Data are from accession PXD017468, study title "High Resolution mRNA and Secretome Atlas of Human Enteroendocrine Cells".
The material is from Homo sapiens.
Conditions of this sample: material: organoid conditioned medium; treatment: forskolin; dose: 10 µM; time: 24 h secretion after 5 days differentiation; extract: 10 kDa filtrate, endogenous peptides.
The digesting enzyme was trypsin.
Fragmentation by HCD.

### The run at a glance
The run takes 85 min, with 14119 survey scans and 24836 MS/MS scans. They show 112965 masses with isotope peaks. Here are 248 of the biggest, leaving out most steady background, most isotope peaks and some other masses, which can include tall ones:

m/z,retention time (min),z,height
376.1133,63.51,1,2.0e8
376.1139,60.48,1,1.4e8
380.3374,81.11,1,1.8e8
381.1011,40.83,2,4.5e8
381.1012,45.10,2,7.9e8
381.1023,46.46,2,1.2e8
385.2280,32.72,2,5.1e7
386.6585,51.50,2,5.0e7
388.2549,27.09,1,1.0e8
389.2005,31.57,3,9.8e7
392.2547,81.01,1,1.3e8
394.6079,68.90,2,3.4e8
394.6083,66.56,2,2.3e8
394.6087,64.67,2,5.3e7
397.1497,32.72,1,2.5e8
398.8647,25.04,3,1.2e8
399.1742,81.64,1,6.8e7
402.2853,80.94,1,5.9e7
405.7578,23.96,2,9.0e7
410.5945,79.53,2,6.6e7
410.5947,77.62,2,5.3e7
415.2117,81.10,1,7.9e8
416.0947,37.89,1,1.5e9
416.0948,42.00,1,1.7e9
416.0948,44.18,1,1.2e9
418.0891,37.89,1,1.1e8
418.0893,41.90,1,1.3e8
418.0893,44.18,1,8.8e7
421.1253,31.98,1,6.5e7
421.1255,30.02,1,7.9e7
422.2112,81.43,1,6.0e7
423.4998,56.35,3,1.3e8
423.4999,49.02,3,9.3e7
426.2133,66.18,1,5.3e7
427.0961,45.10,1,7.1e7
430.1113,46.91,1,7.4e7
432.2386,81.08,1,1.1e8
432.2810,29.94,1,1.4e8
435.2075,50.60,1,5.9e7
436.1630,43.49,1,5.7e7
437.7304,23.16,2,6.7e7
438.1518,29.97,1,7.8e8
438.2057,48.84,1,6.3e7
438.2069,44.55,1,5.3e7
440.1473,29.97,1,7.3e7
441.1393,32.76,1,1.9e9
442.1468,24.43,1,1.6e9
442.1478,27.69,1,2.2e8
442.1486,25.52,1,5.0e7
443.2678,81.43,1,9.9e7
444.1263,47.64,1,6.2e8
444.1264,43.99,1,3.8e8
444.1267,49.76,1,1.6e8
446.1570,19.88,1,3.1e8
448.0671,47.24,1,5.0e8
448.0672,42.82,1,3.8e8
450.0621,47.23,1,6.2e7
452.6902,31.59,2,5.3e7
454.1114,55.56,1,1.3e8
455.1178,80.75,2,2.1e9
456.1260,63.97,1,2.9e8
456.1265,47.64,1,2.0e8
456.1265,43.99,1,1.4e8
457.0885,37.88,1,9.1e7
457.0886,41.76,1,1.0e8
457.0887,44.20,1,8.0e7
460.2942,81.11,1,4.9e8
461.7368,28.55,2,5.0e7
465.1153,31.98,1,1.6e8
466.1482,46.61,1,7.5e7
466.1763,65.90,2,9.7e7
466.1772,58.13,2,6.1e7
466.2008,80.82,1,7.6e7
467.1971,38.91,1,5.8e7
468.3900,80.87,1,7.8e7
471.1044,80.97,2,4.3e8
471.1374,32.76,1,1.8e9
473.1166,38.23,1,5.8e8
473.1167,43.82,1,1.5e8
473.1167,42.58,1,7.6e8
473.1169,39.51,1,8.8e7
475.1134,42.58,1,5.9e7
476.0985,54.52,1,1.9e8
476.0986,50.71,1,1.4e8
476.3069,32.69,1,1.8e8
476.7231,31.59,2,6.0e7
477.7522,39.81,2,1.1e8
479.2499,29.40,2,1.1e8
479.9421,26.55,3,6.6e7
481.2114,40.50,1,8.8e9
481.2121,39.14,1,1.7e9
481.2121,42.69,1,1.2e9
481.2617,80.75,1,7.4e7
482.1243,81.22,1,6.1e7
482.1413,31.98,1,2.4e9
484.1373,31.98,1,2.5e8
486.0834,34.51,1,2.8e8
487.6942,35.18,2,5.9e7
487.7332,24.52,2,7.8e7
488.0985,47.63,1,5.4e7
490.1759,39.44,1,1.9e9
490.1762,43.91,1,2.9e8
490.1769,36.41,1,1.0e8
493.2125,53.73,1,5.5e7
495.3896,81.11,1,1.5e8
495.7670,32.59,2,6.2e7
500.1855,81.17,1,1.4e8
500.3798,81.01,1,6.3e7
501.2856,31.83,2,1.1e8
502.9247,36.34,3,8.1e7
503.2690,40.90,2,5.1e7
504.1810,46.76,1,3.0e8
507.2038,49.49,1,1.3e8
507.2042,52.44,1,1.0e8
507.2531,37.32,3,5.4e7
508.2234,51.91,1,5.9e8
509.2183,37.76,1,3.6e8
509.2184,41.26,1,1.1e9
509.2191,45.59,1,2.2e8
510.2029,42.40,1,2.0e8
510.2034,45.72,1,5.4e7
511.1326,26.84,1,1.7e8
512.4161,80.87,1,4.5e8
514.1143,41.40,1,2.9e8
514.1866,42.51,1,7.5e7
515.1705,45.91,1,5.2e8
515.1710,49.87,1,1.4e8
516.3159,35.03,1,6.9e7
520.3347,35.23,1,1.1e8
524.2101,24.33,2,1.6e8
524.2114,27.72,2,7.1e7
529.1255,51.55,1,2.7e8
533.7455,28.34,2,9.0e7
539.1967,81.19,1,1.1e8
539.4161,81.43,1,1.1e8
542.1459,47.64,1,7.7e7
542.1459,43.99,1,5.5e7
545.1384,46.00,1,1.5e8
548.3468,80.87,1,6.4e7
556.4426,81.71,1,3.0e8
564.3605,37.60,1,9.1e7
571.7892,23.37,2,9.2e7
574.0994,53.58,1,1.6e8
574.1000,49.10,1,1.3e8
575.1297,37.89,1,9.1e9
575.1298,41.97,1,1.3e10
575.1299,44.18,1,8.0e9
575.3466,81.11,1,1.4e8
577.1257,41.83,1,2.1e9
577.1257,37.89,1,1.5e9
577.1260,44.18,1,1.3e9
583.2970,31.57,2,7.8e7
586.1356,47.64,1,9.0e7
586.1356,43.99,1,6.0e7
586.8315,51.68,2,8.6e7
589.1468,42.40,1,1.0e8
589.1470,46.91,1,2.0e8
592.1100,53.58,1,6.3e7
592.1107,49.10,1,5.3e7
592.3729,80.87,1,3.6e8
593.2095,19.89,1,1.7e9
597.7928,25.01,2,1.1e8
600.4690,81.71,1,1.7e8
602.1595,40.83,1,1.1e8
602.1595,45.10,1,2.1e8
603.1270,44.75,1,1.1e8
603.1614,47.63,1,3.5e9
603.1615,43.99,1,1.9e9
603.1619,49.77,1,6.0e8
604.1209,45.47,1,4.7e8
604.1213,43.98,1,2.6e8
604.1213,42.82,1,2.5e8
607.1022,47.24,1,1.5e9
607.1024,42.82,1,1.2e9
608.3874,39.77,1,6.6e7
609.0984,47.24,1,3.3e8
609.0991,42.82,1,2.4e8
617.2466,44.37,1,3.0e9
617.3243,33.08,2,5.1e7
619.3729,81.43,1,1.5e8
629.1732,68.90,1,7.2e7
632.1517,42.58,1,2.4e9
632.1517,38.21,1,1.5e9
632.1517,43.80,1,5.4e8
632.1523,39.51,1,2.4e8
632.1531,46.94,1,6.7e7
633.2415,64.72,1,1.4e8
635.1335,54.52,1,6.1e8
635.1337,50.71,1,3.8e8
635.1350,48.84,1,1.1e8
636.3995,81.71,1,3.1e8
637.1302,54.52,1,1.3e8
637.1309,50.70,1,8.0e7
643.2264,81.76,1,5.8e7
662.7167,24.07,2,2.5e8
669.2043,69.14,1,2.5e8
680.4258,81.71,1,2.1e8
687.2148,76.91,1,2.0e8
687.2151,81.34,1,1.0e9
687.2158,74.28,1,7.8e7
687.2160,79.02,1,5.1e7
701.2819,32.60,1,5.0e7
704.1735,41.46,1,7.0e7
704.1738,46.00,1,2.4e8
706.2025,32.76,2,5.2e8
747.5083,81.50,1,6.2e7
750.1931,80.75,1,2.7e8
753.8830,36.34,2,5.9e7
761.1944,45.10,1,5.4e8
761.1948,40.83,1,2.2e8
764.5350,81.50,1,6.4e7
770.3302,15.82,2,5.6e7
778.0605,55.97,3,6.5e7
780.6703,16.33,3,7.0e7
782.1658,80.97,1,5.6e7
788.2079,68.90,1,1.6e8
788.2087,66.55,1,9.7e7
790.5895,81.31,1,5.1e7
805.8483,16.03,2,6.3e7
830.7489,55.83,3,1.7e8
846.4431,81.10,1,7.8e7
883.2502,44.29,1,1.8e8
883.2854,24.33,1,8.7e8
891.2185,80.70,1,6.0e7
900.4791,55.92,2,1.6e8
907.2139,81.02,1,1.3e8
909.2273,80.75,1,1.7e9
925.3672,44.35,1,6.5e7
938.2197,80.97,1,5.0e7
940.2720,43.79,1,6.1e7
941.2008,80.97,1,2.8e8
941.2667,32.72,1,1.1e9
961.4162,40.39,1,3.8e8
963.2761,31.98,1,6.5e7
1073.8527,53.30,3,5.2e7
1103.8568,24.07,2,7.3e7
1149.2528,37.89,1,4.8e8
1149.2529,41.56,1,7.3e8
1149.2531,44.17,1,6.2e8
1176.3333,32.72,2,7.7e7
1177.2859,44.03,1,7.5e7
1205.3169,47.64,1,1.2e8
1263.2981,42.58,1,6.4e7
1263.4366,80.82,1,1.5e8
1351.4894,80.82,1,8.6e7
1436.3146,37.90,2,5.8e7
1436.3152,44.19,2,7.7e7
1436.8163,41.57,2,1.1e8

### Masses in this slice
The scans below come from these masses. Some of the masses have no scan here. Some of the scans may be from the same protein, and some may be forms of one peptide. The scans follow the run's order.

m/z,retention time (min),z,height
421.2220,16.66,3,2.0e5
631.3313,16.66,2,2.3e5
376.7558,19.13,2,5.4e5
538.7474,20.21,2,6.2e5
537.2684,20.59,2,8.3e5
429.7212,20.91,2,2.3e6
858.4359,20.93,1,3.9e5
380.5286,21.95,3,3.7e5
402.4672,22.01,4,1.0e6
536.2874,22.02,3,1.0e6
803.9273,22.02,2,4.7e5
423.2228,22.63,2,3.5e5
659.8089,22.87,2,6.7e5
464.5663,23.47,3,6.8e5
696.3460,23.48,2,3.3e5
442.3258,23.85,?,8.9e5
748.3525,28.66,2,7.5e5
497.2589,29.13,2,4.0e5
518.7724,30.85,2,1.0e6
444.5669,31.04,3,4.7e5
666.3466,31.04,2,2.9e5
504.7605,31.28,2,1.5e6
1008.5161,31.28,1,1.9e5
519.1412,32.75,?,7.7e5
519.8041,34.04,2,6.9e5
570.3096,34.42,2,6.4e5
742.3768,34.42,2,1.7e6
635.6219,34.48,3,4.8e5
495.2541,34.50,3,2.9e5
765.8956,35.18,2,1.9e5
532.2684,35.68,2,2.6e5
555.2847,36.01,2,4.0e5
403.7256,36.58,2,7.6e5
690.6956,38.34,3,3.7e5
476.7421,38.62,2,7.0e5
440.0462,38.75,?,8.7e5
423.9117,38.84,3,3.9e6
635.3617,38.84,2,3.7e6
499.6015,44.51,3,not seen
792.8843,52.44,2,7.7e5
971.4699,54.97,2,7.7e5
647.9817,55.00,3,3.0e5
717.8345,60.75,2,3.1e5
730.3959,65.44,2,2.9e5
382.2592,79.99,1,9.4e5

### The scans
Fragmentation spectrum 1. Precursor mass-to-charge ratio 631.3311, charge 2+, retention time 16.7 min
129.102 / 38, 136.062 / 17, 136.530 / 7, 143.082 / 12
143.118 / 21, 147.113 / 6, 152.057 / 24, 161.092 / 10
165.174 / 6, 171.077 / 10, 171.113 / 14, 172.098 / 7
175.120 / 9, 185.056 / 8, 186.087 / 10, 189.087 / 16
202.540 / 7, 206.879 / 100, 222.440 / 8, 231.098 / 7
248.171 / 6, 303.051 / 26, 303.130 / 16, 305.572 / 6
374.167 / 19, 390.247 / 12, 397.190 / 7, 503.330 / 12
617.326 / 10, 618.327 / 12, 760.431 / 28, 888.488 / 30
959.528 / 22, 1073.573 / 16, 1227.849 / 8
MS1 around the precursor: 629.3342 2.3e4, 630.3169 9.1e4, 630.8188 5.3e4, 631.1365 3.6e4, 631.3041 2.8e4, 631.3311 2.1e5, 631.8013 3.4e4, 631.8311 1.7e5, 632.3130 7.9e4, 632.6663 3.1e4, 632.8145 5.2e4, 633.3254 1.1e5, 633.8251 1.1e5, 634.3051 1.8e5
Fragment matches:
mz,ion
147.113,y1
390.247,y3
503.330,y4
760.431,y6
888.488,y7
959.528,y8
1073.573,y9
189.087,b2
303.130,b3
374.167,b4
129.102,y1-H2O
171.077,b2-H2O
161.092,a2
Suggested sequence: STNAQQELRSK
Confidence: very strong, 99%
From: Myosin-14 (MYH14, Q7Z406)

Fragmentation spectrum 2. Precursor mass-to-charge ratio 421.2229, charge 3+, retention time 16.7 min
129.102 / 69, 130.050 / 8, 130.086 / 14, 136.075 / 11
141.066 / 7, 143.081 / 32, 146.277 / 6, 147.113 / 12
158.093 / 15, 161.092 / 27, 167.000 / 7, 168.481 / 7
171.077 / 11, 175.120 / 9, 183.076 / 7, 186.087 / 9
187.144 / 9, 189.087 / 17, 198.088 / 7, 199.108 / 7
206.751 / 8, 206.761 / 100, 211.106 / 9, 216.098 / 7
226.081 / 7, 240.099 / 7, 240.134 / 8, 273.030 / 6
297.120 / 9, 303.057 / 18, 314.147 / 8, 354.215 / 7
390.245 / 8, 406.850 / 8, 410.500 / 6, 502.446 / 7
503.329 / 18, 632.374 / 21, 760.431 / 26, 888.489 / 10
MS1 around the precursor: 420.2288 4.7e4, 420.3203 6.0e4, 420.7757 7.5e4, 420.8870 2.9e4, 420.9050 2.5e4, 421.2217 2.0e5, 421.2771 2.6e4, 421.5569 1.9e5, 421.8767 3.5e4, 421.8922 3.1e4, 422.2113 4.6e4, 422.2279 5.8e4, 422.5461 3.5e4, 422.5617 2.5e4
The same neutral mass as scan 1, in a different charge state and at about the same time. Recurring here: that scan's b2, y1, y3, y4, y6 and y7.
Fragment matches:
mz,ion
147.113,y1
390.245,y3
503.329,y4
632.374,y5
760.431,y6
888.489,y7
189.087,b2
129.102,y1-H2O
130.086,y1-NH3
171.077,b2-H2O
161.092,a2
314.147,internal NAQ
Suggested sequence: STNAQQELRSK
Confidence: very strong, 99%
From: Myosin-14 (MYH14, Q7Z406)

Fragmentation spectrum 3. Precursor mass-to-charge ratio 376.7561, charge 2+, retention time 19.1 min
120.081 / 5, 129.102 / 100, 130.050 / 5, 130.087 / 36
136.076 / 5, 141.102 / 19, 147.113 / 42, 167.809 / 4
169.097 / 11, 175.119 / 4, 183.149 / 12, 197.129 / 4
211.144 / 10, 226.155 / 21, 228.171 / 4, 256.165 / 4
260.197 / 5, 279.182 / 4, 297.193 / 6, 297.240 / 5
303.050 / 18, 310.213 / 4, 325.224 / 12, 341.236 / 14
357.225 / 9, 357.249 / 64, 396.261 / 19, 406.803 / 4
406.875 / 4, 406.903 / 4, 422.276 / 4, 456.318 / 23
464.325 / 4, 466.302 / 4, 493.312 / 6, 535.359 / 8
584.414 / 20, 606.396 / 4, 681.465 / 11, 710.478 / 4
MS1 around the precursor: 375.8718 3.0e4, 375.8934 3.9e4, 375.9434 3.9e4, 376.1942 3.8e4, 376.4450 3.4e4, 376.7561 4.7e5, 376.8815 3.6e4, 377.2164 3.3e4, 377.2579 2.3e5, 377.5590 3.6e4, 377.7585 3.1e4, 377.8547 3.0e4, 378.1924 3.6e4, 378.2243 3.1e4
Fragment matches:
mz,ion
147.113,y1
260.197,y2
357.249,y3
456.318,y4
226.155,b2
297.193,b3
396.261,b4
493.312,b5
606.396,b6
129.102,y1-H2O
130.087,y1-NH3
279.182,b3-H2O
141.102,internal PA-CO
169.097,internal PA
183.149,internal PL-CO
197.129,internal VP
211.144,internal PL
310.213,internal VPL
Suggested sequence: KPAVPLK
Confidence: strong, 95%
From: Enkurin (ENKUR, Q8TC29)

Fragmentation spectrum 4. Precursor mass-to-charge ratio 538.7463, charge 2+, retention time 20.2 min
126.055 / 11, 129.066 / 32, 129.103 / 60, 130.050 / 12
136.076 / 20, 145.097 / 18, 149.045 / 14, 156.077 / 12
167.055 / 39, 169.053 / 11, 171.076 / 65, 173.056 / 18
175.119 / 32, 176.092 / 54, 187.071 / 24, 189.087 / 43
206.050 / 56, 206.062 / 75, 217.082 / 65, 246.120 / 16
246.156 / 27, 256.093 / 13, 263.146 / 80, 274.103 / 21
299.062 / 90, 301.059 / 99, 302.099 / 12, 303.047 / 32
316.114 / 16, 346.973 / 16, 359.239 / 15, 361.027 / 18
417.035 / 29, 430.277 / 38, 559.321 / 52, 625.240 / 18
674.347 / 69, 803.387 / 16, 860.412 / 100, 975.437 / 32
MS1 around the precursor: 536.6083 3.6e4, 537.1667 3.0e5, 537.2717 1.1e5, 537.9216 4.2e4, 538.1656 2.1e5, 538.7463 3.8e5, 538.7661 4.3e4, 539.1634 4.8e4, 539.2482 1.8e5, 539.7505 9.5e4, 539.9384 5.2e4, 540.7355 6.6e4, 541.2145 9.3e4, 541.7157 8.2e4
Fragment matches:
mz,ion
175.119,y1
246.156,y2
359.239,y3
430.277,y4
559.321,y5
674.347,y6
803.387,y7
860.412,y8
975.437,y9
217.082,b2
274.103,b3
256.093,b3-H2O
189.087,a2
302.099,internal DGE
316.114,internal DEA
Suggested sequence: TDGEDEALAR
Confidence: very strong, 99%
From: Beta-1,3-N-acetylglucosaminyltransferase lunatic fringe (LFNG, Q8NES3)

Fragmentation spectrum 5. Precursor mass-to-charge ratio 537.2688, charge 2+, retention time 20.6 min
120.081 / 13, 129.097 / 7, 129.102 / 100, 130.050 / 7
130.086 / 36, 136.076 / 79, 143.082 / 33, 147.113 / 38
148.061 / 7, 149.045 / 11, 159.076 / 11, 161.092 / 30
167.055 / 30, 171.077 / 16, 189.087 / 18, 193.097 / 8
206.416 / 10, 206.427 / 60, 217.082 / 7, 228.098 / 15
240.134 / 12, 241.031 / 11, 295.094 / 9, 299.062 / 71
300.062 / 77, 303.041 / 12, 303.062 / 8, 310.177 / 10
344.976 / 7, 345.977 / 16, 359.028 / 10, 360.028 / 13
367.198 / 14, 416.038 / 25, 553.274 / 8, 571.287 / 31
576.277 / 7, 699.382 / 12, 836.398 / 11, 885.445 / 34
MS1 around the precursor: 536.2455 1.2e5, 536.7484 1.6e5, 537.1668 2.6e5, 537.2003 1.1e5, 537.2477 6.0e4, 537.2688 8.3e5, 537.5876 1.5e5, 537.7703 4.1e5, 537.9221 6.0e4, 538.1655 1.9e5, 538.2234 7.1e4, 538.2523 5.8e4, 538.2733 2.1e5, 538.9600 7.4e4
Fragment matches:
mz,ion
147.113,y1
310.177,y2
367.198,y3
571.287,y5
699.382,y6
885.445,y8
189.087,b2
129.102,y1-H2O
130.086,y1-NH3
171.077,b2-H2O
228.098,b3-H2O
161.092,a2
120.081,immonium F
136.076,immonium Y
Suggested sequence: STGEKGFGYK
Confidence: very strong, 99%
From: Peptidyl-prolyl cis-trans isomerase A (PPIA, P62937)

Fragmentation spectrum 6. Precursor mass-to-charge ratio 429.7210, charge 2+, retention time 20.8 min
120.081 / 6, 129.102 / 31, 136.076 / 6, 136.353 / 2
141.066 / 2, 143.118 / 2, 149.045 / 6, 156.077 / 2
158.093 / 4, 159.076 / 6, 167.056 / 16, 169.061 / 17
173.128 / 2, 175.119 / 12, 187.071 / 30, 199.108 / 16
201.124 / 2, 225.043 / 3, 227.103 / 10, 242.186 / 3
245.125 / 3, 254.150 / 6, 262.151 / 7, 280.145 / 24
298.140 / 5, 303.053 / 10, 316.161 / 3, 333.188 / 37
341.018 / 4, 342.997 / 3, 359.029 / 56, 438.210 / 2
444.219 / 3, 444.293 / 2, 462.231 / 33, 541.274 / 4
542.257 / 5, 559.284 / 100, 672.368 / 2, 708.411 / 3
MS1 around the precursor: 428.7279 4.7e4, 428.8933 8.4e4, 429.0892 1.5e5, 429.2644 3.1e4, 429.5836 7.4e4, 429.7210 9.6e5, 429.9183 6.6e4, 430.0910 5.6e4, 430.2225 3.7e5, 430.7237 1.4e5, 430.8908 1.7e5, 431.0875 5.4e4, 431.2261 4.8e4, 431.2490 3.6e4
Fragment matches:
mz,ion
175.119,y1
262.151,y2
333.188,y3
462.231,y4
559.284,y5
280.145,y5²⁺
672.368,y6
187.071,b2
158.093,y1-NH3
245.125,y2-NH3
316.161,y3-NH3
444.219,y4-H2O
541.274,y5-H2O
542.257,y5-NH3
169.061,b2-H2O
159.076,a2
199.108,internal PE-CO
227.103,internal PE
298.140,internal PEA
Suggested sequence: EGLPEASR
Confidence: very strong, 99%
From: Growth/differentiation factor 15 (GDF15, Q99988)

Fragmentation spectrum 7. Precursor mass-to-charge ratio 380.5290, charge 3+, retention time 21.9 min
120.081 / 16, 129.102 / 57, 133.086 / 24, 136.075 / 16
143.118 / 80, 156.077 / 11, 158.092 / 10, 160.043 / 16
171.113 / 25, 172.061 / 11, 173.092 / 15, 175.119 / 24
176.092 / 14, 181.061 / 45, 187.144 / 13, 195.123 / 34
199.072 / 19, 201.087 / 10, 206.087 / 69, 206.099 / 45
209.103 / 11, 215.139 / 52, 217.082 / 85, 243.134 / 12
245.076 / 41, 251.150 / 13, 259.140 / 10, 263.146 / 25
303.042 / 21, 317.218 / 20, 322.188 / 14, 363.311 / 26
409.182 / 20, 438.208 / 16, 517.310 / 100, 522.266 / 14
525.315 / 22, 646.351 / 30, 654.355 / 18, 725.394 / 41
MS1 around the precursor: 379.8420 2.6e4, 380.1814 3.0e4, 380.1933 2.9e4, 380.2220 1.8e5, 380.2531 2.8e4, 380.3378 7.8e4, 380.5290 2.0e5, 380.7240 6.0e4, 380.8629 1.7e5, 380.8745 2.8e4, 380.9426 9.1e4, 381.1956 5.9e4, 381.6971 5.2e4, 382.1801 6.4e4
Fragment matches:
mz,ion
317.218,y3
525.315,y5
654.355,y6
725.394,y7
245.076,b2
129.102,y1-H2O
217.082,a2
Suggested sequence: DEAVAEAHLGK
Confidence: very strong, 99%
From: Adenosylhomocysteinase (AHCY, P23526)

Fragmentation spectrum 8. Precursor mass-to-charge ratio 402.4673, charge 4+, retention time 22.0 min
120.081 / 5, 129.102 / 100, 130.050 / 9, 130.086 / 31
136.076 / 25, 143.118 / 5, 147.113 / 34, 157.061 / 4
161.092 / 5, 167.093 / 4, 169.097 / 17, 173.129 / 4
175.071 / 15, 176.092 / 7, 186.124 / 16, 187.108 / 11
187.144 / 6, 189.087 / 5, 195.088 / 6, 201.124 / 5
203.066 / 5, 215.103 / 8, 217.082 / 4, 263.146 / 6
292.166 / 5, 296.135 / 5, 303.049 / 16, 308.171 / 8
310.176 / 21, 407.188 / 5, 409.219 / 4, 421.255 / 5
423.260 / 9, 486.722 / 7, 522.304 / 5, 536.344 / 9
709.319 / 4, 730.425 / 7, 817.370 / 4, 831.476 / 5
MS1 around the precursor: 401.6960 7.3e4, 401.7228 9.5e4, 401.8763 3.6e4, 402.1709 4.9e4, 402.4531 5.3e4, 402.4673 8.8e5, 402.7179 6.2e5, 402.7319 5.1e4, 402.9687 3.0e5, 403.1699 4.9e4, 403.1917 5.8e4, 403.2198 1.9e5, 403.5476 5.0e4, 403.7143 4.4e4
Fragment matches:
mz,ion
147.113,y1
310.176,y2
423.260,y3
536.344,y4
730.425,y6
831.476,y7
215.103,b2
129.102,y1-H2O
130.086,y1-NH3
292.166,y2-H2O
187.108,a2
296.135,internal TGH
308.171,internal GHL
409.219,internal TGHL
421.255,internal GHLI
136.076,immonium Y
Suggested sequence: VDSGKSTTTGHLIYK
Confidence: very strong, 99%
From: Elongation factor 1-alpha 1 (EEF1A1, P68104) (or a close relative)

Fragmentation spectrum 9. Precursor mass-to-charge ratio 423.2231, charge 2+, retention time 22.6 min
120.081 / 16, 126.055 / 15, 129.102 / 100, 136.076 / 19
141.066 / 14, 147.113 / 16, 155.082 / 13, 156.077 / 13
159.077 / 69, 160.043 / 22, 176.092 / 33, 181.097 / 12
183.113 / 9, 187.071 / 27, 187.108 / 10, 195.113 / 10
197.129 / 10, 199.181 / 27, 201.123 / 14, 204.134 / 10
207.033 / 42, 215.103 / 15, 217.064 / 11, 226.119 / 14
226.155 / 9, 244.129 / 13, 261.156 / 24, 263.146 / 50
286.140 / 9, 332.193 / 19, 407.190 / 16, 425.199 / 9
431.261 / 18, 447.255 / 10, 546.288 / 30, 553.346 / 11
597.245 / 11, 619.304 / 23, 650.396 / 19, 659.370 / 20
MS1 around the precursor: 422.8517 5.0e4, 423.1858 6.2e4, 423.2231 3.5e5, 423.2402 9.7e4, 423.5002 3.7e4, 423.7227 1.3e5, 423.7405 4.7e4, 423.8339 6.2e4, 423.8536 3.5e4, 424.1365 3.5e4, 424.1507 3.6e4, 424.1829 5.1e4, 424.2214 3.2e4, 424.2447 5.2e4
Fragment matches:
mz,ion
147.113,y1
261.156,y2
332.193,y3
431.261,y4
546.288,y5
659.370,y6
187.071,b2
129.102,y1-H2O
244.129,y2-NH3
159.077,a2
286.140,internal DVA
Suggested sequence: DALDVANK
Confidence: very strong, 99%
From: Large ribosomal subunit protein uL23 (RPL23A, P62750)

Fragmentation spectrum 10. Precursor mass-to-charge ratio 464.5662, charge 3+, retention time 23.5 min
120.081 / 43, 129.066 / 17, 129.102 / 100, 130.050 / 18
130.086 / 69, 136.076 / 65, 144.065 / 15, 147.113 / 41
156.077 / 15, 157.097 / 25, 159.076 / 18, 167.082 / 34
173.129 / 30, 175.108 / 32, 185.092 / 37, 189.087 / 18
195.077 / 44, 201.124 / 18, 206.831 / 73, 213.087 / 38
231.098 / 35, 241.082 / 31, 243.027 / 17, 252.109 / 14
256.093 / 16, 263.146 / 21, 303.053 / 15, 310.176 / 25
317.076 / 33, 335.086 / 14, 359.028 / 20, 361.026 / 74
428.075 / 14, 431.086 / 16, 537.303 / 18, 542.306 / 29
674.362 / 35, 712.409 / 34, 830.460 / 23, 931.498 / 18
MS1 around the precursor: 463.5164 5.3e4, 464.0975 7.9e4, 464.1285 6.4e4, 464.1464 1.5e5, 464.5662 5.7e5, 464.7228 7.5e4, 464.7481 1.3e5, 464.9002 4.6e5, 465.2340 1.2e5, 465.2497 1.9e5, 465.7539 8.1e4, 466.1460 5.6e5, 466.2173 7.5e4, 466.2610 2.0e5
Fragment matches:
mz,ion
147.113,y1
310.176,y2
537.303,y4
674.362,y5
931.498,y8
129.102,y1-H2O
130.086,y1-NH3
241.082,b2-H2O
231.098,a2
136.076,immonium Y
Suggested sequence: EETTTGVHNLYK
Confidence: very strong, 99%
From: Adenosylhomocysteinase (AHCY, P23526)

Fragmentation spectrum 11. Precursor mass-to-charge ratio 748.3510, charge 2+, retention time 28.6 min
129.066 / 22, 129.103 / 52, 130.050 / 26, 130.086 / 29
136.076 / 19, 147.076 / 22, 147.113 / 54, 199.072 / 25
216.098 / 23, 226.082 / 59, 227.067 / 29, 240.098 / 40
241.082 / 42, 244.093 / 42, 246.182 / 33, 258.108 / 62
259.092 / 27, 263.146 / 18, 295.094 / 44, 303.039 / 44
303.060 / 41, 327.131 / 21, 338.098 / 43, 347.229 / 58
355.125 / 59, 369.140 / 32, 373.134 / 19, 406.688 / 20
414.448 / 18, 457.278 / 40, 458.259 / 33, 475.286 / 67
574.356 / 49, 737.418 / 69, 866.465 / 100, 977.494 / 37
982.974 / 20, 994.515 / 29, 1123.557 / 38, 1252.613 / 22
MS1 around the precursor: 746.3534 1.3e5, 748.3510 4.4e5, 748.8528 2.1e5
Fragment matches:
mz,ion
147.113,y1
246.182,y2
347.229,y3
475.286,y4
574.356,y5
737.418,y6
866.465,y7
994.515,y8
1123.557,y9
1252.613,y10
244.093,b2
373.134,b3
129.103,y1-H2O
130.086,y1-NH3
457.278,y4-H2O
458.259,y4-NH3
977.494,y8-NH3
226.082,b2-H2O
227.067,b2-NH3
355.125,b3-H2O
216.098,a2
240.098,internal EQ-H2O
241.082,internal EE-H2O
258.108,internal EQ
259.092,internal EE
136.076,immonium Y
Suggested sequence: ENEEQEYVQTVK
Confidence: very strong, 99%
From: Annexin A1 (ANXA1, P04083)

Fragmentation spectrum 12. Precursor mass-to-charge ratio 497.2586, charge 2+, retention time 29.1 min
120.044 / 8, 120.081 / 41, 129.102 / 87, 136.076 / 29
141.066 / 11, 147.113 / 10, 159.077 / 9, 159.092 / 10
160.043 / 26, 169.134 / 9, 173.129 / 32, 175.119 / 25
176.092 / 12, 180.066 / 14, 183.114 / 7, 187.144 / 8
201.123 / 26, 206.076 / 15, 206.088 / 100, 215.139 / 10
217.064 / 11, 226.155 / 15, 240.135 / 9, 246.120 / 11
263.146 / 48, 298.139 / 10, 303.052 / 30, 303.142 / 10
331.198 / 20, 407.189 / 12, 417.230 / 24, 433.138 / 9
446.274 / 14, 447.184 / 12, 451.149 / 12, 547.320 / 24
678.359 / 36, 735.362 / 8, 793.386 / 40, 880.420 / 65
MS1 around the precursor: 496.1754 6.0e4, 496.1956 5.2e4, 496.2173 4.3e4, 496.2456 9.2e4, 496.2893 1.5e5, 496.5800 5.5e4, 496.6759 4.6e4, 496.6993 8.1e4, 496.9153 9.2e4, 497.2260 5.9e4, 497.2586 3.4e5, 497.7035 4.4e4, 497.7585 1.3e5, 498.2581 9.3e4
Fragment matches:
mz,ion
175.119,y1
446.274,y4
547.320,y5
678.359,y6
793.386,y7
880.420,y8
201.123,b2
183.114,b2-H2O
298.139,b3-H2O
173.129,a2
Suggested sequence: ISDMTSIAR
Confidence: very strong, 99%
From: Beta-1,3-galactosyl-O-glycosyl-glycoprotein beta-1,6-N-acetylglucosaminyltransferase 3 (GCNT3, O95395)

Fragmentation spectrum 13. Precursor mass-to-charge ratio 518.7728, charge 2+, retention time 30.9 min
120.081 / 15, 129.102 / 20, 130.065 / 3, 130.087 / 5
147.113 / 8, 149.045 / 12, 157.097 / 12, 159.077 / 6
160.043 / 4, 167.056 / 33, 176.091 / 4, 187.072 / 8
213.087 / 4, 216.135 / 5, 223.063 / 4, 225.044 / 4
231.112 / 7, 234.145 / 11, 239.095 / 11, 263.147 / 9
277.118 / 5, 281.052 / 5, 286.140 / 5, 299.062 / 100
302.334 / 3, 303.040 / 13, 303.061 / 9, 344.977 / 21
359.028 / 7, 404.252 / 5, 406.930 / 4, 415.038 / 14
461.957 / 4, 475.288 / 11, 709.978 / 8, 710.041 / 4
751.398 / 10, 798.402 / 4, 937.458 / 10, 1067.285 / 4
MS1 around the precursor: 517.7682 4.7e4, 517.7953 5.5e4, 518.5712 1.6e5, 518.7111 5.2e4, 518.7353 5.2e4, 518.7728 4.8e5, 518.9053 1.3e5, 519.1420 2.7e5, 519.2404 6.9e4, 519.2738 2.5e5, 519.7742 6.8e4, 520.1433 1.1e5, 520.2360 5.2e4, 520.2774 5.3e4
Fragment matches:
mz,ion
147.113,y1
234.145,y2
404.252,y4
475.288,y5
751.398,y7
937.458,y9
157.097,b2
286.140,b3
130.087,y1-NH3
216.135,y2-H2O
129.102,a2
120.081,immonium F
Suggested sequence: VGEFEAGISK
Confidence: very strong, 99%
From: Elongation factor 1-alpha 1 (EEF1A1, P68104) (or a close relative)

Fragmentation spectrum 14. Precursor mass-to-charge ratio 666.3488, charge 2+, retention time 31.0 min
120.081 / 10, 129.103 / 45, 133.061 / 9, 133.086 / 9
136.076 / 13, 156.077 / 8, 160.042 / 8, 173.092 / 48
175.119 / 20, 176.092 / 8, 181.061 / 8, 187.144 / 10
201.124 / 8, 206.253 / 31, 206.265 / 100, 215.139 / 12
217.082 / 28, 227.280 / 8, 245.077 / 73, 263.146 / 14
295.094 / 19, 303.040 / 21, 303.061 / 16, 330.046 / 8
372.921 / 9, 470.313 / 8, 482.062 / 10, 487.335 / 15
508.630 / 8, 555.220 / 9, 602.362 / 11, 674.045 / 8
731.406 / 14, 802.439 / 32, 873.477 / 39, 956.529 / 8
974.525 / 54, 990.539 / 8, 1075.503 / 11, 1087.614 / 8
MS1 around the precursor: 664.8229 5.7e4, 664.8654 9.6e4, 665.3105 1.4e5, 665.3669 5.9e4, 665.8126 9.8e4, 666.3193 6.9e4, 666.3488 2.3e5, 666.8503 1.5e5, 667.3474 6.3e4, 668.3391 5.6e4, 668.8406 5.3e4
Fragment matches:
mz,ion
175.119,y1
487.335,y4
602.362,y5
731.406,y6
802.439,y7
873.477,y8
974.525,y9
1087.614,y10
245.077,b2
470.313,y4-NH3
217.082,a2
Suggested sequence: DELTAAEDAKLR
Confidence: very strong, 99%
From: Myosin-14 (MYH14, Q7Z406)

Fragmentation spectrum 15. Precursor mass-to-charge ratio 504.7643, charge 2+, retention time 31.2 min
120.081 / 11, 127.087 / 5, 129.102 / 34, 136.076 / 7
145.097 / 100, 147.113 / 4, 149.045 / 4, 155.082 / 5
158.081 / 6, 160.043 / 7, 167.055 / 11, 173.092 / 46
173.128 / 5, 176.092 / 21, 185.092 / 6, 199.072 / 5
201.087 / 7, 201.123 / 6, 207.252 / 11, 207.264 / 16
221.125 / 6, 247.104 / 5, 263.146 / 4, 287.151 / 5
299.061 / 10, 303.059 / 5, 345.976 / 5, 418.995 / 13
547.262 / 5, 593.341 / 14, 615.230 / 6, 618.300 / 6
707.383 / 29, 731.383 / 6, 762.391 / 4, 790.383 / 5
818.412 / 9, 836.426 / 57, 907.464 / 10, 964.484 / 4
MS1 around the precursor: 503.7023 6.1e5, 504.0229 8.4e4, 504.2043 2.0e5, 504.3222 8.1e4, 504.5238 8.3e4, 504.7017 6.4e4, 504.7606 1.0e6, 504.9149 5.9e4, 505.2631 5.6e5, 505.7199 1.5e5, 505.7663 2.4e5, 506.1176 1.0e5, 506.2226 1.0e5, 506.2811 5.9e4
Fragment matches:
mz,ion
593.341,y5
707.383,y6
836.426,y7
907.464,y8
173.092,b2
790.383,b7
201.123,y2-H2O
818.412,y7-H2O
155.082,b2-H2O
145.097,a2
762.391,a7
201.087,internal AE
547.262,internal ENFR
120.081,immonium F
Suggested sequence: TAENFRALS
Confidence: strong, 90%
From: Peptidyl-prolyl cis-trans isomerase A (PPIA, P62937) (or a close relative)

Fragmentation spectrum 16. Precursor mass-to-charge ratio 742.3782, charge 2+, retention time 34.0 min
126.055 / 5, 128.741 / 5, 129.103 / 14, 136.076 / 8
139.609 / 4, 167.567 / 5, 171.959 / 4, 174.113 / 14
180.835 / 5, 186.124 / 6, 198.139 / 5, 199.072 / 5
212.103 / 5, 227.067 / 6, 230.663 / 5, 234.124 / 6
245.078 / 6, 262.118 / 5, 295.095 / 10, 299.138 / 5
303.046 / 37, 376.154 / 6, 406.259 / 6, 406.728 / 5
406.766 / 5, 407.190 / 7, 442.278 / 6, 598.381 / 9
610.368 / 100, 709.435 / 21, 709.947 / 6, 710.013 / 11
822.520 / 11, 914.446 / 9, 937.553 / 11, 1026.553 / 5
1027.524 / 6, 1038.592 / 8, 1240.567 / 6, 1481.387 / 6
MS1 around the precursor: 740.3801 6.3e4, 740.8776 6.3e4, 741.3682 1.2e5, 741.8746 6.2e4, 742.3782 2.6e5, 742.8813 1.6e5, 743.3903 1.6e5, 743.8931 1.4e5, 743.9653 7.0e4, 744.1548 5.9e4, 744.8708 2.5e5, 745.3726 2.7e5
Fragment matches:
mz,ion
442.278,y4
610.368,y6
709.435,y7
822.520,y8
937.553,y9
1038.592,y10
245.078,b2
227.067,b2-H2O
Suggested sequence: EDSNTDLVPAPAVR
Confidence: very strong, 99%
From: Growth/differentiation factor 15 (GDF15, Q99988)

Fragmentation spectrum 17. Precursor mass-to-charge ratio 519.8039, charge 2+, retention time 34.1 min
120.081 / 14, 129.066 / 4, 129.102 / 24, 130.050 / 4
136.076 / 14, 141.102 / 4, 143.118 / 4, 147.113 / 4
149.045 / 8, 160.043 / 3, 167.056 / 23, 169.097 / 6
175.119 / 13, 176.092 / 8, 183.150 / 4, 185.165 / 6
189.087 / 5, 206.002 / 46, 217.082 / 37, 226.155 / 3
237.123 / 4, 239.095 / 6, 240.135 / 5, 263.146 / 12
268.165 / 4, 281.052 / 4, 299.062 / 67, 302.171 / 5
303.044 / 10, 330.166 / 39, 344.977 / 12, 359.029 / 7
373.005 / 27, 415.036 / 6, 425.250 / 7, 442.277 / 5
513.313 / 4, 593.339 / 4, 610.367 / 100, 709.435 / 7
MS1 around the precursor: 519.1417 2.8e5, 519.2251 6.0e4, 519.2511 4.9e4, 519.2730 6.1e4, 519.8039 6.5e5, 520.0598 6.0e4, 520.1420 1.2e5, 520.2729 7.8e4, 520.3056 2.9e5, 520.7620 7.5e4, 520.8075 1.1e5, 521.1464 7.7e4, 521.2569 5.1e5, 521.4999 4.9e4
Compared with scan 16, the neutral mass is about 445.15 Da lighter. Recurring here: scan 16's y4, y6 and y7.
Fragment matches:
mz,ion
175.119,y1
442.277,y4
513.313,y5
610.367,y6
709.435,y7
217.082,b2
330.166,b3
425.250,y4-NH3
593.339,y6-NH3
189.087,a2
302.171,a3
240.135,internal APA
268.165,internal VPA
Suggested sequence: TDLVPAPAVR
Confidence: very strong, 99%
From: Growth/differentiation factor 15 (GDF15, Q99988)

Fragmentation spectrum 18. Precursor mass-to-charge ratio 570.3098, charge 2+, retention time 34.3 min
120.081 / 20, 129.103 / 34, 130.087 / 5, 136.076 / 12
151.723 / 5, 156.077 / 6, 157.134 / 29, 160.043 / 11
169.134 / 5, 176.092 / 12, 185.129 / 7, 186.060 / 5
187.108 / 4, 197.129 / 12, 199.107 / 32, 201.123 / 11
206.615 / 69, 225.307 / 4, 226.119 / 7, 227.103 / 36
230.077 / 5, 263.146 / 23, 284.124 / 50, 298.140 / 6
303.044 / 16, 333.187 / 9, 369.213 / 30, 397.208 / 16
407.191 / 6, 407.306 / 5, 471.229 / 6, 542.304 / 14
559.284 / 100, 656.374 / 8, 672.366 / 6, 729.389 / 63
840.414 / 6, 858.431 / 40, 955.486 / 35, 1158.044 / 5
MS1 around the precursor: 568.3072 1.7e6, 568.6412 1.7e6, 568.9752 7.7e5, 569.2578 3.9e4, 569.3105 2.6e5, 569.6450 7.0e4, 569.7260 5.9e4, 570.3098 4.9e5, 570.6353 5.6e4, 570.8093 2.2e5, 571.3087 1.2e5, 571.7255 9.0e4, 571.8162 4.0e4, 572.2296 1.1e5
Compared with scan 6, this peptide measures about 281.18 Da heavier. The peaks in common include scan 6's y3, y5 and y6.
Fragment matches:
mz,ion
333.187,y3
559.284,y5
672.366,y6
729.389,y7
858.431,y8
955.486,y9
185.129,b2
840.414,y8-H2O
157.134,a2
284.124,internal PEG
298.140,internal PEA
397.208,internal LPEG
Suggested sequence: ALPEGLPEASR
Confidence: very strong, 99%
From: Growth/differentiation factor 15 (GDF15, Q99988)

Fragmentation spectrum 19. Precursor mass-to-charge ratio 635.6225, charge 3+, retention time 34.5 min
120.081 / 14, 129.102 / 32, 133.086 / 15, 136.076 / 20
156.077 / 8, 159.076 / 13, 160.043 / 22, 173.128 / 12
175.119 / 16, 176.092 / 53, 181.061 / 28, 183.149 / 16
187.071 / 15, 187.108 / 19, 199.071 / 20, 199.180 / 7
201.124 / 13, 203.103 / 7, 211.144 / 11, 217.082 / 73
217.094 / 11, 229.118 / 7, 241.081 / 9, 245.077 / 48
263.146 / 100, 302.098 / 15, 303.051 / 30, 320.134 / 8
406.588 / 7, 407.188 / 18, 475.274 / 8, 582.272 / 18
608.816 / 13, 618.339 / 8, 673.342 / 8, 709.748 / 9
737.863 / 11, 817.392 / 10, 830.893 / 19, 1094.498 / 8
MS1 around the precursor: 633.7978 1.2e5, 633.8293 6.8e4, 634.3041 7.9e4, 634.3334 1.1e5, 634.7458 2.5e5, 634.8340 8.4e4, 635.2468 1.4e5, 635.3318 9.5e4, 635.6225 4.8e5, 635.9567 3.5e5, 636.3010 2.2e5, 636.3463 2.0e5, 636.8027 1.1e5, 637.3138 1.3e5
Fragment matches:
mz,ion
175.119,y1
475.274,y4
608.816,y11²⁺
673.342,y12²⁺
737.863,y13²⁺
830.893,y15²⁺
245.077,b2
302.098,b3
217.082,a2
Suggested sequence: DEGEEEAEVELAESGRR
Confidence: strong, 90%
From: Myosin-14 (MYH14, Q7Z406)

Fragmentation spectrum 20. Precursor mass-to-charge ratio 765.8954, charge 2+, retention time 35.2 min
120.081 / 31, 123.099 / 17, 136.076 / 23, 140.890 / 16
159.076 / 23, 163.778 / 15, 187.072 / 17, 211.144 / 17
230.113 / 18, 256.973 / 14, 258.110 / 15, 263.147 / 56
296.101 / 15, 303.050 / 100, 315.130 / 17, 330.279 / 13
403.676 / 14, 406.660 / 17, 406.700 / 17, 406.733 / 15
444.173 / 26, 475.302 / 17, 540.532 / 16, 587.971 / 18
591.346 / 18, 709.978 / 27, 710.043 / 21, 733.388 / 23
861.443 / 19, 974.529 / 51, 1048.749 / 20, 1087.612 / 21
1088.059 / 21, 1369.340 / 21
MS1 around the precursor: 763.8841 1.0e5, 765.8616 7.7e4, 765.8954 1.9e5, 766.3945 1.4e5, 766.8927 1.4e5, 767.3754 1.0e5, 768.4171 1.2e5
Fragment matches:
mz,ion
475.302,y4
733.388,y6
861.443,y7
974.529,y8
1087.612,y9
187.072,b2
315.130,b3
444.173,b4
159.076,a2
Suggested sequence: DAQELLQEETRAK
Confidence: very strong, 99%
From: Myosin-14 (MYH14, Q7Z406)

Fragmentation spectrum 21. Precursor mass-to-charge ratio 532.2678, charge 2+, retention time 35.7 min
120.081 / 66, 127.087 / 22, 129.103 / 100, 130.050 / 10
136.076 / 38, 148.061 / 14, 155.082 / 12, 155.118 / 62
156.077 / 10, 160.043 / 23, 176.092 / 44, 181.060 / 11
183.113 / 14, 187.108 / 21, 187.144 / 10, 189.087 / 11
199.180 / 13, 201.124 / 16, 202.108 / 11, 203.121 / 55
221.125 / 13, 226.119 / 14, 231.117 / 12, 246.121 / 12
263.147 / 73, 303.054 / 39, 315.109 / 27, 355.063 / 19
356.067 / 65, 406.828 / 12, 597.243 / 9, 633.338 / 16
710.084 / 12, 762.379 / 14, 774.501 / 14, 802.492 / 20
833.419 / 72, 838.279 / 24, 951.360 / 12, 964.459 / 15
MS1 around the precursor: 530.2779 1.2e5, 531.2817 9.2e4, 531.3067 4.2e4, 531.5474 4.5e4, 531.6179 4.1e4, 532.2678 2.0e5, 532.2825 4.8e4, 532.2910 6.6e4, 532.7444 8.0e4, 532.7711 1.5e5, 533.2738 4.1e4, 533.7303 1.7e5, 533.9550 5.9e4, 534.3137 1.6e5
Fragment matches:
mz,ion
633.338,y5
762.379,y6
833.419,y7
964.459,y8
231.117,b2
203.121,a2
Suggested sequence: VMAEERVVM
Confidence: very strong, 99%
From: Suppressor of tumorigenicity 14 protein (ST14, Q9Y5Y6)

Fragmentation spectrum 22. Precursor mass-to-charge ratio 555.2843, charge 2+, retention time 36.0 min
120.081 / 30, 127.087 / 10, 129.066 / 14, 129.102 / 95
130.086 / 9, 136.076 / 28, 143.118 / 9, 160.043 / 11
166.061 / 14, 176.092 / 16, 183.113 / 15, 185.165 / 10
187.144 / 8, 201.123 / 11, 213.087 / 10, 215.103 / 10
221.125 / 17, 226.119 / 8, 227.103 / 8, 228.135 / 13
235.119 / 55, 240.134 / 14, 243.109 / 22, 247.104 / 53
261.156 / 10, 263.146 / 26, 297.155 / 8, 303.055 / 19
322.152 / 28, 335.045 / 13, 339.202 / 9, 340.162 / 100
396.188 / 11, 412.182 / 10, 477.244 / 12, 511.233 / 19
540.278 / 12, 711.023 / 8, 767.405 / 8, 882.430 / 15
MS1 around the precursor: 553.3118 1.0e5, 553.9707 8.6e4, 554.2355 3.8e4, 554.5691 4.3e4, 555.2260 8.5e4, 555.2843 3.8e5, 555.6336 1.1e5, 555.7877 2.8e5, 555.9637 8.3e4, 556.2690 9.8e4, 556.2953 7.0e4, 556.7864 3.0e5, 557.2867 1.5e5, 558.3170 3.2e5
Fragment matches:
mz,ion
243.109,y2
340.162,y3
540.278,y5
767.405,y8
882.430,y9
129.066,b2
228.135,b3
322.152,y3-H2O
Suggested sequence: GAVDGGLSIPHS
Confidence: very strong, 99%
From: Large ribosomal subunit protein uL18 (RPL5, P46777)

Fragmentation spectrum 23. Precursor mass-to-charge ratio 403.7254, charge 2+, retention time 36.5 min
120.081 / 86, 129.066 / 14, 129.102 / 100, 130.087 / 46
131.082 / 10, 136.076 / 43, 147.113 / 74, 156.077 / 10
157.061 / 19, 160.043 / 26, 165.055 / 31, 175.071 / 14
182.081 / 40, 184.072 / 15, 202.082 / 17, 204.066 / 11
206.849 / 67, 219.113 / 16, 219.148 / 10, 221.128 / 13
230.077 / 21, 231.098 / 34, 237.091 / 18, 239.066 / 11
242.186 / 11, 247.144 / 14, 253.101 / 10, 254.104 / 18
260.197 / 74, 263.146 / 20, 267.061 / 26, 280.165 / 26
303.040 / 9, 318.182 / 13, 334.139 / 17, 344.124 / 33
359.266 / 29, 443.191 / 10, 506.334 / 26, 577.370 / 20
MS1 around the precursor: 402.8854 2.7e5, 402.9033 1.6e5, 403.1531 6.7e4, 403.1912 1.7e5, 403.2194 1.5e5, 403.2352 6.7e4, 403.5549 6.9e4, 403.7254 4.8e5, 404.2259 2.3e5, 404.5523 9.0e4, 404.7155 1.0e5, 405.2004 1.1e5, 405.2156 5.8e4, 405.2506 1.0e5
Fragment matches:
mz,ion
147.113,y1
260.197,y2
359.266,y3
506.334,y4
577.370,y5
230.077,b2
129.102,y1-H2O
130.087,y1-NH3
242.186,y2-H2O
202.082,a2
318.182,internal AFV
334.139,internal DAF
120.081,immonium F
Suggested sequence: NDAFVLK
Confidence: very strong, 99%
From: Gelsolin (GSN, P06396)

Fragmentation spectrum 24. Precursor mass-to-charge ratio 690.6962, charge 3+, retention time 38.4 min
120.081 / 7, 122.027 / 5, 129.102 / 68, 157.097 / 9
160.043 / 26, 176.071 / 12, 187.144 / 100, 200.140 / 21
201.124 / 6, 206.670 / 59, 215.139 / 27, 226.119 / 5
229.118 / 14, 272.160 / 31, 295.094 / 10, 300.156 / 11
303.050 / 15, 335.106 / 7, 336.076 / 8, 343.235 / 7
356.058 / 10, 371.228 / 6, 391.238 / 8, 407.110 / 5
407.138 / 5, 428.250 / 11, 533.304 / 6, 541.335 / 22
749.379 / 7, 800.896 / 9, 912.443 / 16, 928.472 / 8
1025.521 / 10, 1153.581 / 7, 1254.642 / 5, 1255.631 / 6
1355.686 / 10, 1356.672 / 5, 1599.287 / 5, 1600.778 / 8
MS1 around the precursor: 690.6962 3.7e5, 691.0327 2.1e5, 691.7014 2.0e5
Fragment matches:
mz,ion
533.304,y4
749.379,y6
912.443,y7
1025.521,y8
1153.581,y9
1254.642,y10
1355.686,y11
1600.778,y14
800.896,y14²⁺
928.472,y17²⁺
215.139,b2
272.160,b3
371.228,b4
129.102,y1-H2O
187.144,a2
343.235,a4
157.097,internal GV
Suggested sequence: TLGVVGSTTTQLYTDRTEK
Confidence: very strong, 99%
From: Transforming growth factor-beta-induced protein ig-h3 (TGFBI, Q15582)

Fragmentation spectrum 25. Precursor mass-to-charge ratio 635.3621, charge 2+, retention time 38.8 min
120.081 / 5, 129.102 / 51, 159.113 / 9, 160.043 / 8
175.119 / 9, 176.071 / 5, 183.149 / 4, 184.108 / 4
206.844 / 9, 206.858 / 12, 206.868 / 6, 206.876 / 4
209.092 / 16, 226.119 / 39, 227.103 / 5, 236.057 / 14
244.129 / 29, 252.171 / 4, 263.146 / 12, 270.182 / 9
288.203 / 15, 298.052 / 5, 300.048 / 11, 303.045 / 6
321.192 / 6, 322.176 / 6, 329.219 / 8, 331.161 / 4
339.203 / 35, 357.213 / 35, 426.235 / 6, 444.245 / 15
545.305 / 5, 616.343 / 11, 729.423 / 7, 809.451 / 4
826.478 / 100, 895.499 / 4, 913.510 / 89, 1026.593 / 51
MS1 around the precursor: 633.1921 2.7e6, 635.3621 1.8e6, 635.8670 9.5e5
Fragment matches:
mz,ion
175.119,y1
288.203,y2
545.305,y4
616.343,y5
729.423,y6
826.478,y7
913.510,y8
1026.593,y9
244.129,b2
357.213,b3
444.245,b4
809.451,y7-NH3
895.499,y8-H2O
226.119,b2-H2O
227.103,b2-NH3
339.203,b3-H2O
426.235,b4-H2O
329.219,a3
Suggested sequence: DKLSPLAQELR
Confidence: very strong, 99%
From: Apolipoprotein A-I (APOA1, P15497, Bos taurus), a common contaminant

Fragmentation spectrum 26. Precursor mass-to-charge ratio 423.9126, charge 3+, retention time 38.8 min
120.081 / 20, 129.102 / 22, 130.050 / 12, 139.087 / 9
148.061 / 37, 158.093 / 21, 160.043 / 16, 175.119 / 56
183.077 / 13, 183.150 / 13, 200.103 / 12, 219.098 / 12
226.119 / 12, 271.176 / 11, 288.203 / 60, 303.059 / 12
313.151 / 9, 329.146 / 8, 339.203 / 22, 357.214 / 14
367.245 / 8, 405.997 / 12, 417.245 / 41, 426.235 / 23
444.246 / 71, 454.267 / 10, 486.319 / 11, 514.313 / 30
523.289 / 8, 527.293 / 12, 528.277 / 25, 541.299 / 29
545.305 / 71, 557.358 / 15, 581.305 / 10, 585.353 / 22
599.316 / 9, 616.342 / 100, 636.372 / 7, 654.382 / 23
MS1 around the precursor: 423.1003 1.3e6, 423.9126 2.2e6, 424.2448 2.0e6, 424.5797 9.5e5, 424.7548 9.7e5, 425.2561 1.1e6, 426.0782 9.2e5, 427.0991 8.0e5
Same neutral mass as scan 25, in a different charge state and at about the same time. The peaks in common include that scan's b3, b4, y1, y2, y4 and y5.
Fragment matches:
mz,ion
175.119,y1
288.203,y2
417.245,y3
545.305,y4
616.342,y5
357.214,b3
444.246,b4
541.299,b5
654.382,b6
158.093,y1-NH3
271.176,y2-NH3
527.293,y4-H2O
528.277,y4-NH3
599.316,y5-NH3
226.119,b2-H2O
339.203,b3-H2O
426.235,b4-H2O
523.289,b5-H2O
636.372,b6-H2O
200.103,internal AQ
329.146,internal AQE
Suggested sequence: DKLSPLAQELR
Confidence: very strong, 99%
From: Apolipoprotein A-I (APOA1, P15497, Bos taurus), a common contaminant

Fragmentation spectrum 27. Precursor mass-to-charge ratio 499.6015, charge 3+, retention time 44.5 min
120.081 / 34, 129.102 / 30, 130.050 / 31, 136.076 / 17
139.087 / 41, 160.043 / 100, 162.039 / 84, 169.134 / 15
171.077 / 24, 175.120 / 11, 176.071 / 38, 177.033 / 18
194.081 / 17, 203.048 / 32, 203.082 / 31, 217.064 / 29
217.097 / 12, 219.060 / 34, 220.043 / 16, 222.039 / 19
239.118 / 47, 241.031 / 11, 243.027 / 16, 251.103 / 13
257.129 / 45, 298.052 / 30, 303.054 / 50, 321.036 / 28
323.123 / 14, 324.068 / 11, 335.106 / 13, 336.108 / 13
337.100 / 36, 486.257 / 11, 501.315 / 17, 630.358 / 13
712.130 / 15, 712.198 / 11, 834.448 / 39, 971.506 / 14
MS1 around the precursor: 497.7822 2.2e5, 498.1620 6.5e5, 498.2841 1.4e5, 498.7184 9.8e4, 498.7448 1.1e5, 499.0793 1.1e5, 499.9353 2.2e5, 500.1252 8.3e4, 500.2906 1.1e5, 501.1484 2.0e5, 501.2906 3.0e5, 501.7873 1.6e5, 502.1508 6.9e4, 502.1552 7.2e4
Fragment matches:
mz,ion
175.120,y1
501.315,y5
630.358,y6
834.448,y8
971.506,y9
486.257,y9²⁺
169.134,a2
120.081,immonium F
Suggested sequence: VPSELHGFEAAALR
Confidence: strong, 90%
From: Myosin-14 (MYH14, Q7Z406)

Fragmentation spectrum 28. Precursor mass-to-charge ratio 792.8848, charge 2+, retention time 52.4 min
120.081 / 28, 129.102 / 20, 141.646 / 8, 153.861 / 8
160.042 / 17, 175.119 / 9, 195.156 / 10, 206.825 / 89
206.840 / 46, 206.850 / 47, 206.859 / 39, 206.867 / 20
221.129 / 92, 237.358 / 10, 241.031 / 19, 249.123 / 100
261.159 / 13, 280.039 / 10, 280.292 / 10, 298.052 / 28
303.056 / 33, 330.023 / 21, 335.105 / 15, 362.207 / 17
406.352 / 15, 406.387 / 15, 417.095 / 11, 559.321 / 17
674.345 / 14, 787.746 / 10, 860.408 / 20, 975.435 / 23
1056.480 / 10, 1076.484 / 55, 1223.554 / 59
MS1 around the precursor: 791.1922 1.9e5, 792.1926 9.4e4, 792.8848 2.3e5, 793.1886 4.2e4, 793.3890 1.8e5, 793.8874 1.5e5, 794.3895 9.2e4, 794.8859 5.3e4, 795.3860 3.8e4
Against scan 4, the neutral mass is about 508.28 Da heavier. The peaks in common include that scan's y1, y5, y6, y8 and y9.
Fragment matches:
mz,ion
175.119,y1
559.321,y5
674.345,y6
860.408,y8
975.435,y9
1076.484,y10
1223.554,y11
249.123,b2
362.207,b3
221.129,a2
261.159,internal FI
120.081,immonium F
Suggested sequence: TFIFTDGEDEALAR
Confidence: very strong, 99%
From: Beta-1,3-N-acetylglucosaminyltransferase lunatic fringe (LFNG, Q8NES3)

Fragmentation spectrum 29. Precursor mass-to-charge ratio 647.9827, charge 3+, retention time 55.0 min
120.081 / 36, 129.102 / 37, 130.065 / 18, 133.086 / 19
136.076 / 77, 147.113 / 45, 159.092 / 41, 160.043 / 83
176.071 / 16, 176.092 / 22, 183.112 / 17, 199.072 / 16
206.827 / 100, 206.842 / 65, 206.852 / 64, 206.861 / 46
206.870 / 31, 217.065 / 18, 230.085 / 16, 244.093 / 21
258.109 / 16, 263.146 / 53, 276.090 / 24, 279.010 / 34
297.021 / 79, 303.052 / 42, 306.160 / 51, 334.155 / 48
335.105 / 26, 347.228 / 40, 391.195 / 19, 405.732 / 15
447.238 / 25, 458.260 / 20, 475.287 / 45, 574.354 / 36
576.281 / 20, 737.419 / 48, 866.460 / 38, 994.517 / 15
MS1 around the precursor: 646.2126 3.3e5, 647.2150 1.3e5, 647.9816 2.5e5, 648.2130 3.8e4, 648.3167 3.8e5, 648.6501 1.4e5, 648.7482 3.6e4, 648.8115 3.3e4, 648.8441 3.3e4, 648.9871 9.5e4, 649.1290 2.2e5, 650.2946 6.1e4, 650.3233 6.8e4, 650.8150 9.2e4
Compared with scan 11, this peptide measures about 446.24 Da heavier. The peaks in common include that scan's y1, y3, y4, y5, y6, y7 and y8.
Fragment matches:
mz,ion
147.113,y1
347.228,y3
475.287,y4
574.354,y5
737.419,y6
866.460,y7
994.517,y8
334.155,b2
447.238,b3
576.281,b4
129.102,y1-H2O
458.260,y4-NH3
306.160,a2
391.195,internal YVQ
120.081,immonium F
136.076,immonium Y
159.092,immonium W
Suggested sequence: WFIENEEQEYVQTVK
Confidence: very strong, 99%
From: Annexin A1 (ANXA1, P04083)

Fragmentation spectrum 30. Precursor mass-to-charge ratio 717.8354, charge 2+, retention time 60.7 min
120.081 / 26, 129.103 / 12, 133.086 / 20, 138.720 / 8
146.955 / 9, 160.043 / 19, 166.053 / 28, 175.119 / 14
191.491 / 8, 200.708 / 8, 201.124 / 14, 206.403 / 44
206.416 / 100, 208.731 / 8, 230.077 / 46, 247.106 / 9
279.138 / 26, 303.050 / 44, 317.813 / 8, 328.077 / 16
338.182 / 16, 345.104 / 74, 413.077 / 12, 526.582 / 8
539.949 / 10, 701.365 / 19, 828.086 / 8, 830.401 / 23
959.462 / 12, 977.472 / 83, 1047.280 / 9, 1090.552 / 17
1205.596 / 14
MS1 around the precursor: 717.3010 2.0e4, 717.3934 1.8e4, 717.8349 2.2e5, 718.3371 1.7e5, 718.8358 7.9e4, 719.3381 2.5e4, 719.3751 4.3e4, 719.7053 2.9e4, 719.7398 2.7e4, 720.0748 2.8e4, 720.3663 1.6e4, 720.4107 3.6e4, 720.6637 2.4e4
Fragment matches:
mz,ion
175.119,y1
338.182,y2
701.365,y5
830.401,y6
977.472,y7
1090.552,y8
230.077,b2
345.104,b3
959.462,y7-H2O
328.077,b3-NH3
201.124,internal SL
120.081,immonium F
Suggested sequence: DNDIFESLYYR
Confidence: very strong, 99%
From: CCN family member 2 (CCN2, P29279)

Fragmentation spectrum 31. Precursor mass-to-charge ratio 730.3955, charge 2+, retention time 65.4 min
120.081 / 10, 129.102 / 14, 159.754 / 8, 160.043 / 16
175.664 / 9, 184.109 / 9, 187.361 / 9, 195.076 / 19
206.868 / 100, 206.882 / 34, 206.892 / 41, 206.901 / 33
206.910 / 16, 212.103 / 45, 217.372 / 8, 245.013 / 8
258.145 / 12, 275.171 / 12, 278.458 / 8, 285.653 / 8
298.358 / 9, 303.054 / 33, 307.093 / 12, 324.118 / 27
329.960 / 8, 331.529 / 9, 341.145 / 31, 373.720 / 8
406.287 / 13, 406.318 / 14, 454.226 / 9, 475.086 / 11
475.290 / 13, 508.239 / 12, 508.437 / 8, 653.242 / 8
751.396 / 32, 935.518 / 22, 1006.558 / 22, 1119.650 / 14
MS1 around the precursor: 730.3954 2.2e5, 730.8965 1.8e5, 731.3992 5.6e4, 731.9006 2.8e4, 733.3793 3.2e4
Fragment matches:
mz,ion
275.171,y2
475.290,y4
751.396,y6
935.518,y8
1006.558,y9
1119.650,y10
212.103,b2
341.145,b3
454.226,b4
129.102,y1-H2O
258.145,y2-NH3
195.076,b2-NH3
324.118,b3-NH3
508.239,b5-NH3
184.109,a2
120.081,immonium F
Suggested sequence: NPELAAIFESIQK
Confidence: weak, 50%
Could also be: NPELAALFESIQK, weak, 50%
From: Cullin-associated NEDD8-dissociated protein 1 (CAND1, Q86VP6) (or a close relative)

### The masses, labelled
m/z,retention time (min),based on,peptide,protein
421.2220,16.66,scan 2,STNAQQELRSK,MYH14
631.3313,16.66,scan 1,STNAQQELRSK,MYH14
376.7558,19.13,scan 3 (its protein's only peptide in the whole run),KPAVPLK,ENKUR (rests on one peptide)
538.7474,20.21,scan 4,TDGEDEALAR,LFNG
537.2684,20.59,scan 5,STGEKGFGYK,PPIA
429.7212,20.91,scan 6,EGLPEASR,GDF15
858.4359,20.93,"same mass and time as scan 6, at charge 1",EGLPEASR,GDF15
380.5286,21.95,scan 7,DEAVAEAHLGK,AHCY
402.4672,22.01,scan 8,VDSGKSTTTGHLIYK,EEF1A1 (or a close relative)
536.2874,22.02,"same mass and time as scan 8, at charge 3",VDSGKSTTTGHLIYK,EEF1A1 (or a close relative)
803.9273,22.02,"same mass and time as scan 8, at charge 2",VDSGKSTTTGHLIYK,EEF1A1 (or a close relative)
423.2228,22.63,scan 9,DALDVANK,RPL23A
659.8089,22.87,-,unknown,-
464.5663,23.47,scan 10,EETTTGVHNLYK,AHCY
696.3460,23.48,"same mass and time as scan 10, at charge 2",EETTTGVHNLYK,AHCY
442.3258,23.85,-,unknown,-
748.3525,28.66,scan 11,ENEEQEYVQTVK,ANXA1
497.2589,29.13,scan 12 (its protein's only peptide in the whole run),ISDMTSIAR,GCNT3 (rests on one peptide)
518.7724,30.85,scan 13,VGEFEAGISK,EEF1A1 (or a close relative)
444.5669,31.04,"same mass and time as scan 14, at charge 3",DELTAAEDAKLR,MYH14
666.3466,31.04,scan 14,DELTAAEDAKLR,MYH14
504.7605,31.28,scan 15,TAENFRALS,PPIA (or a close relative)
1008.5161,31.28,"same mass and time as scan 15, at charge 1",TAENFRALS,PPIA (or a close relative)
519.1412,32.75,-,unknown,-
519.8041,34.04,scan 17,TDLVPAPAVR,GDF15
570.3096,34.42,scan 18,ALPEGLPEASR,GDF15
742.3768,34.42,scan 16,EDSNTDLVPAPAVR,GDF15
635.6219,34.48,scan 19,DEGEEEAEVELAESGRR,MYH14
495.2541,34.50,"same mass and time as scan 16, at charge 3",EDSNTDLVPAPAVR,GDF15
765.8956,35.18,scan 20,DAQELLQEETRAK,MYH14
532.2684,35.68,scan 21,VMAEERVVM,ST14
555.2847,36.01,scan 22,GAVDGGLSIPHS,RPL5
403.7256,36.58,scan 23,NDAFVLK,GSN
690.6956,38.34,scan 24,TLGVVGSTTTQLYTDRTEK,TGFBI
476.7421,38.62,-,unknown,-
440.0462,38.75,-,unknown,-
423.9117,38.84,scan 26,DKLSPLAQELR,"APOA1 of Bos taurus, a contaminant"
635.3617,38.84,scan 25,DKLSPLAQELR,"APOA1 of Bos taurus, a contaminant"
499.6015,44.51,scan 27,VPSELHGFEAAALR,MYH14
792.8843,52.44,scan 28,TFIFTDGEDEALAR,LFNG
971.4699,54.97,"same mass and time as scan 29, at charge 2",WFIENEEQEYVQTVK,ANXA1
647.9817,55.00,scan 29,WFIENEEQEYVQTVK,ANXA1
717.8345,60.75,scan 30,DNDIFESLYYR,CCN2
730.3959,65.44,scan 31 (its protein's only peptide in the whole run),NPELAAIFESIQK (I or L uncertain),CAND1 (or a close relative) (rests on one peptide)
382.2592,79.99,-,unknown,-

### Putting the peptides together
- Scans 1, 2, 14, 19, 20 and 27: 5 peptides of Myosin-14 (MYH14, Q7Z406). These scans cover residues 58-88, 1178-1188, 1336-1348 and 1570-1581 of its 1995 residues.
- Scans 4 and 28: 2 peptides of Beta-1,3-N-acetylglucosaminyltransferase lunatic fringe (LFNG, Q8NES3). These scans cover residues 145-158 of its 379 residues.
- Scans 5 and 15: 2 peptides of Peptidyl-prolyl cis-trans isomerase A (PPIA, P62937). These scans cover residues 32-49 of its 165 residues. 1 of the peptides could also come from a close relative.
- Scans 6, 16, 17 and 18: 4 peptides of Growth/differentiation factor 15 (GDF15, Q99988). These scans cover residues 74-87 and 109-119 of its 308 residues.
- Scans 7 and 10: 2 peptides of Adenosylhomocysteinase (AHCY, P23526). These scans cover residues 155-166 and 391-401 of its 432 residues.
- Scans 8 and 13: 2 peptides of Elongation factor 1-alpha 1 (EEF1A1, P68104). These scans cover residues 16-30 and 120-129 of its 462 residues. Each could also come from a close relative.
- Scans 11 and 29: 2 peptides of Annexin A1 (ANXA1, P04083). These scans cover residues 12-26 of its 346 residues.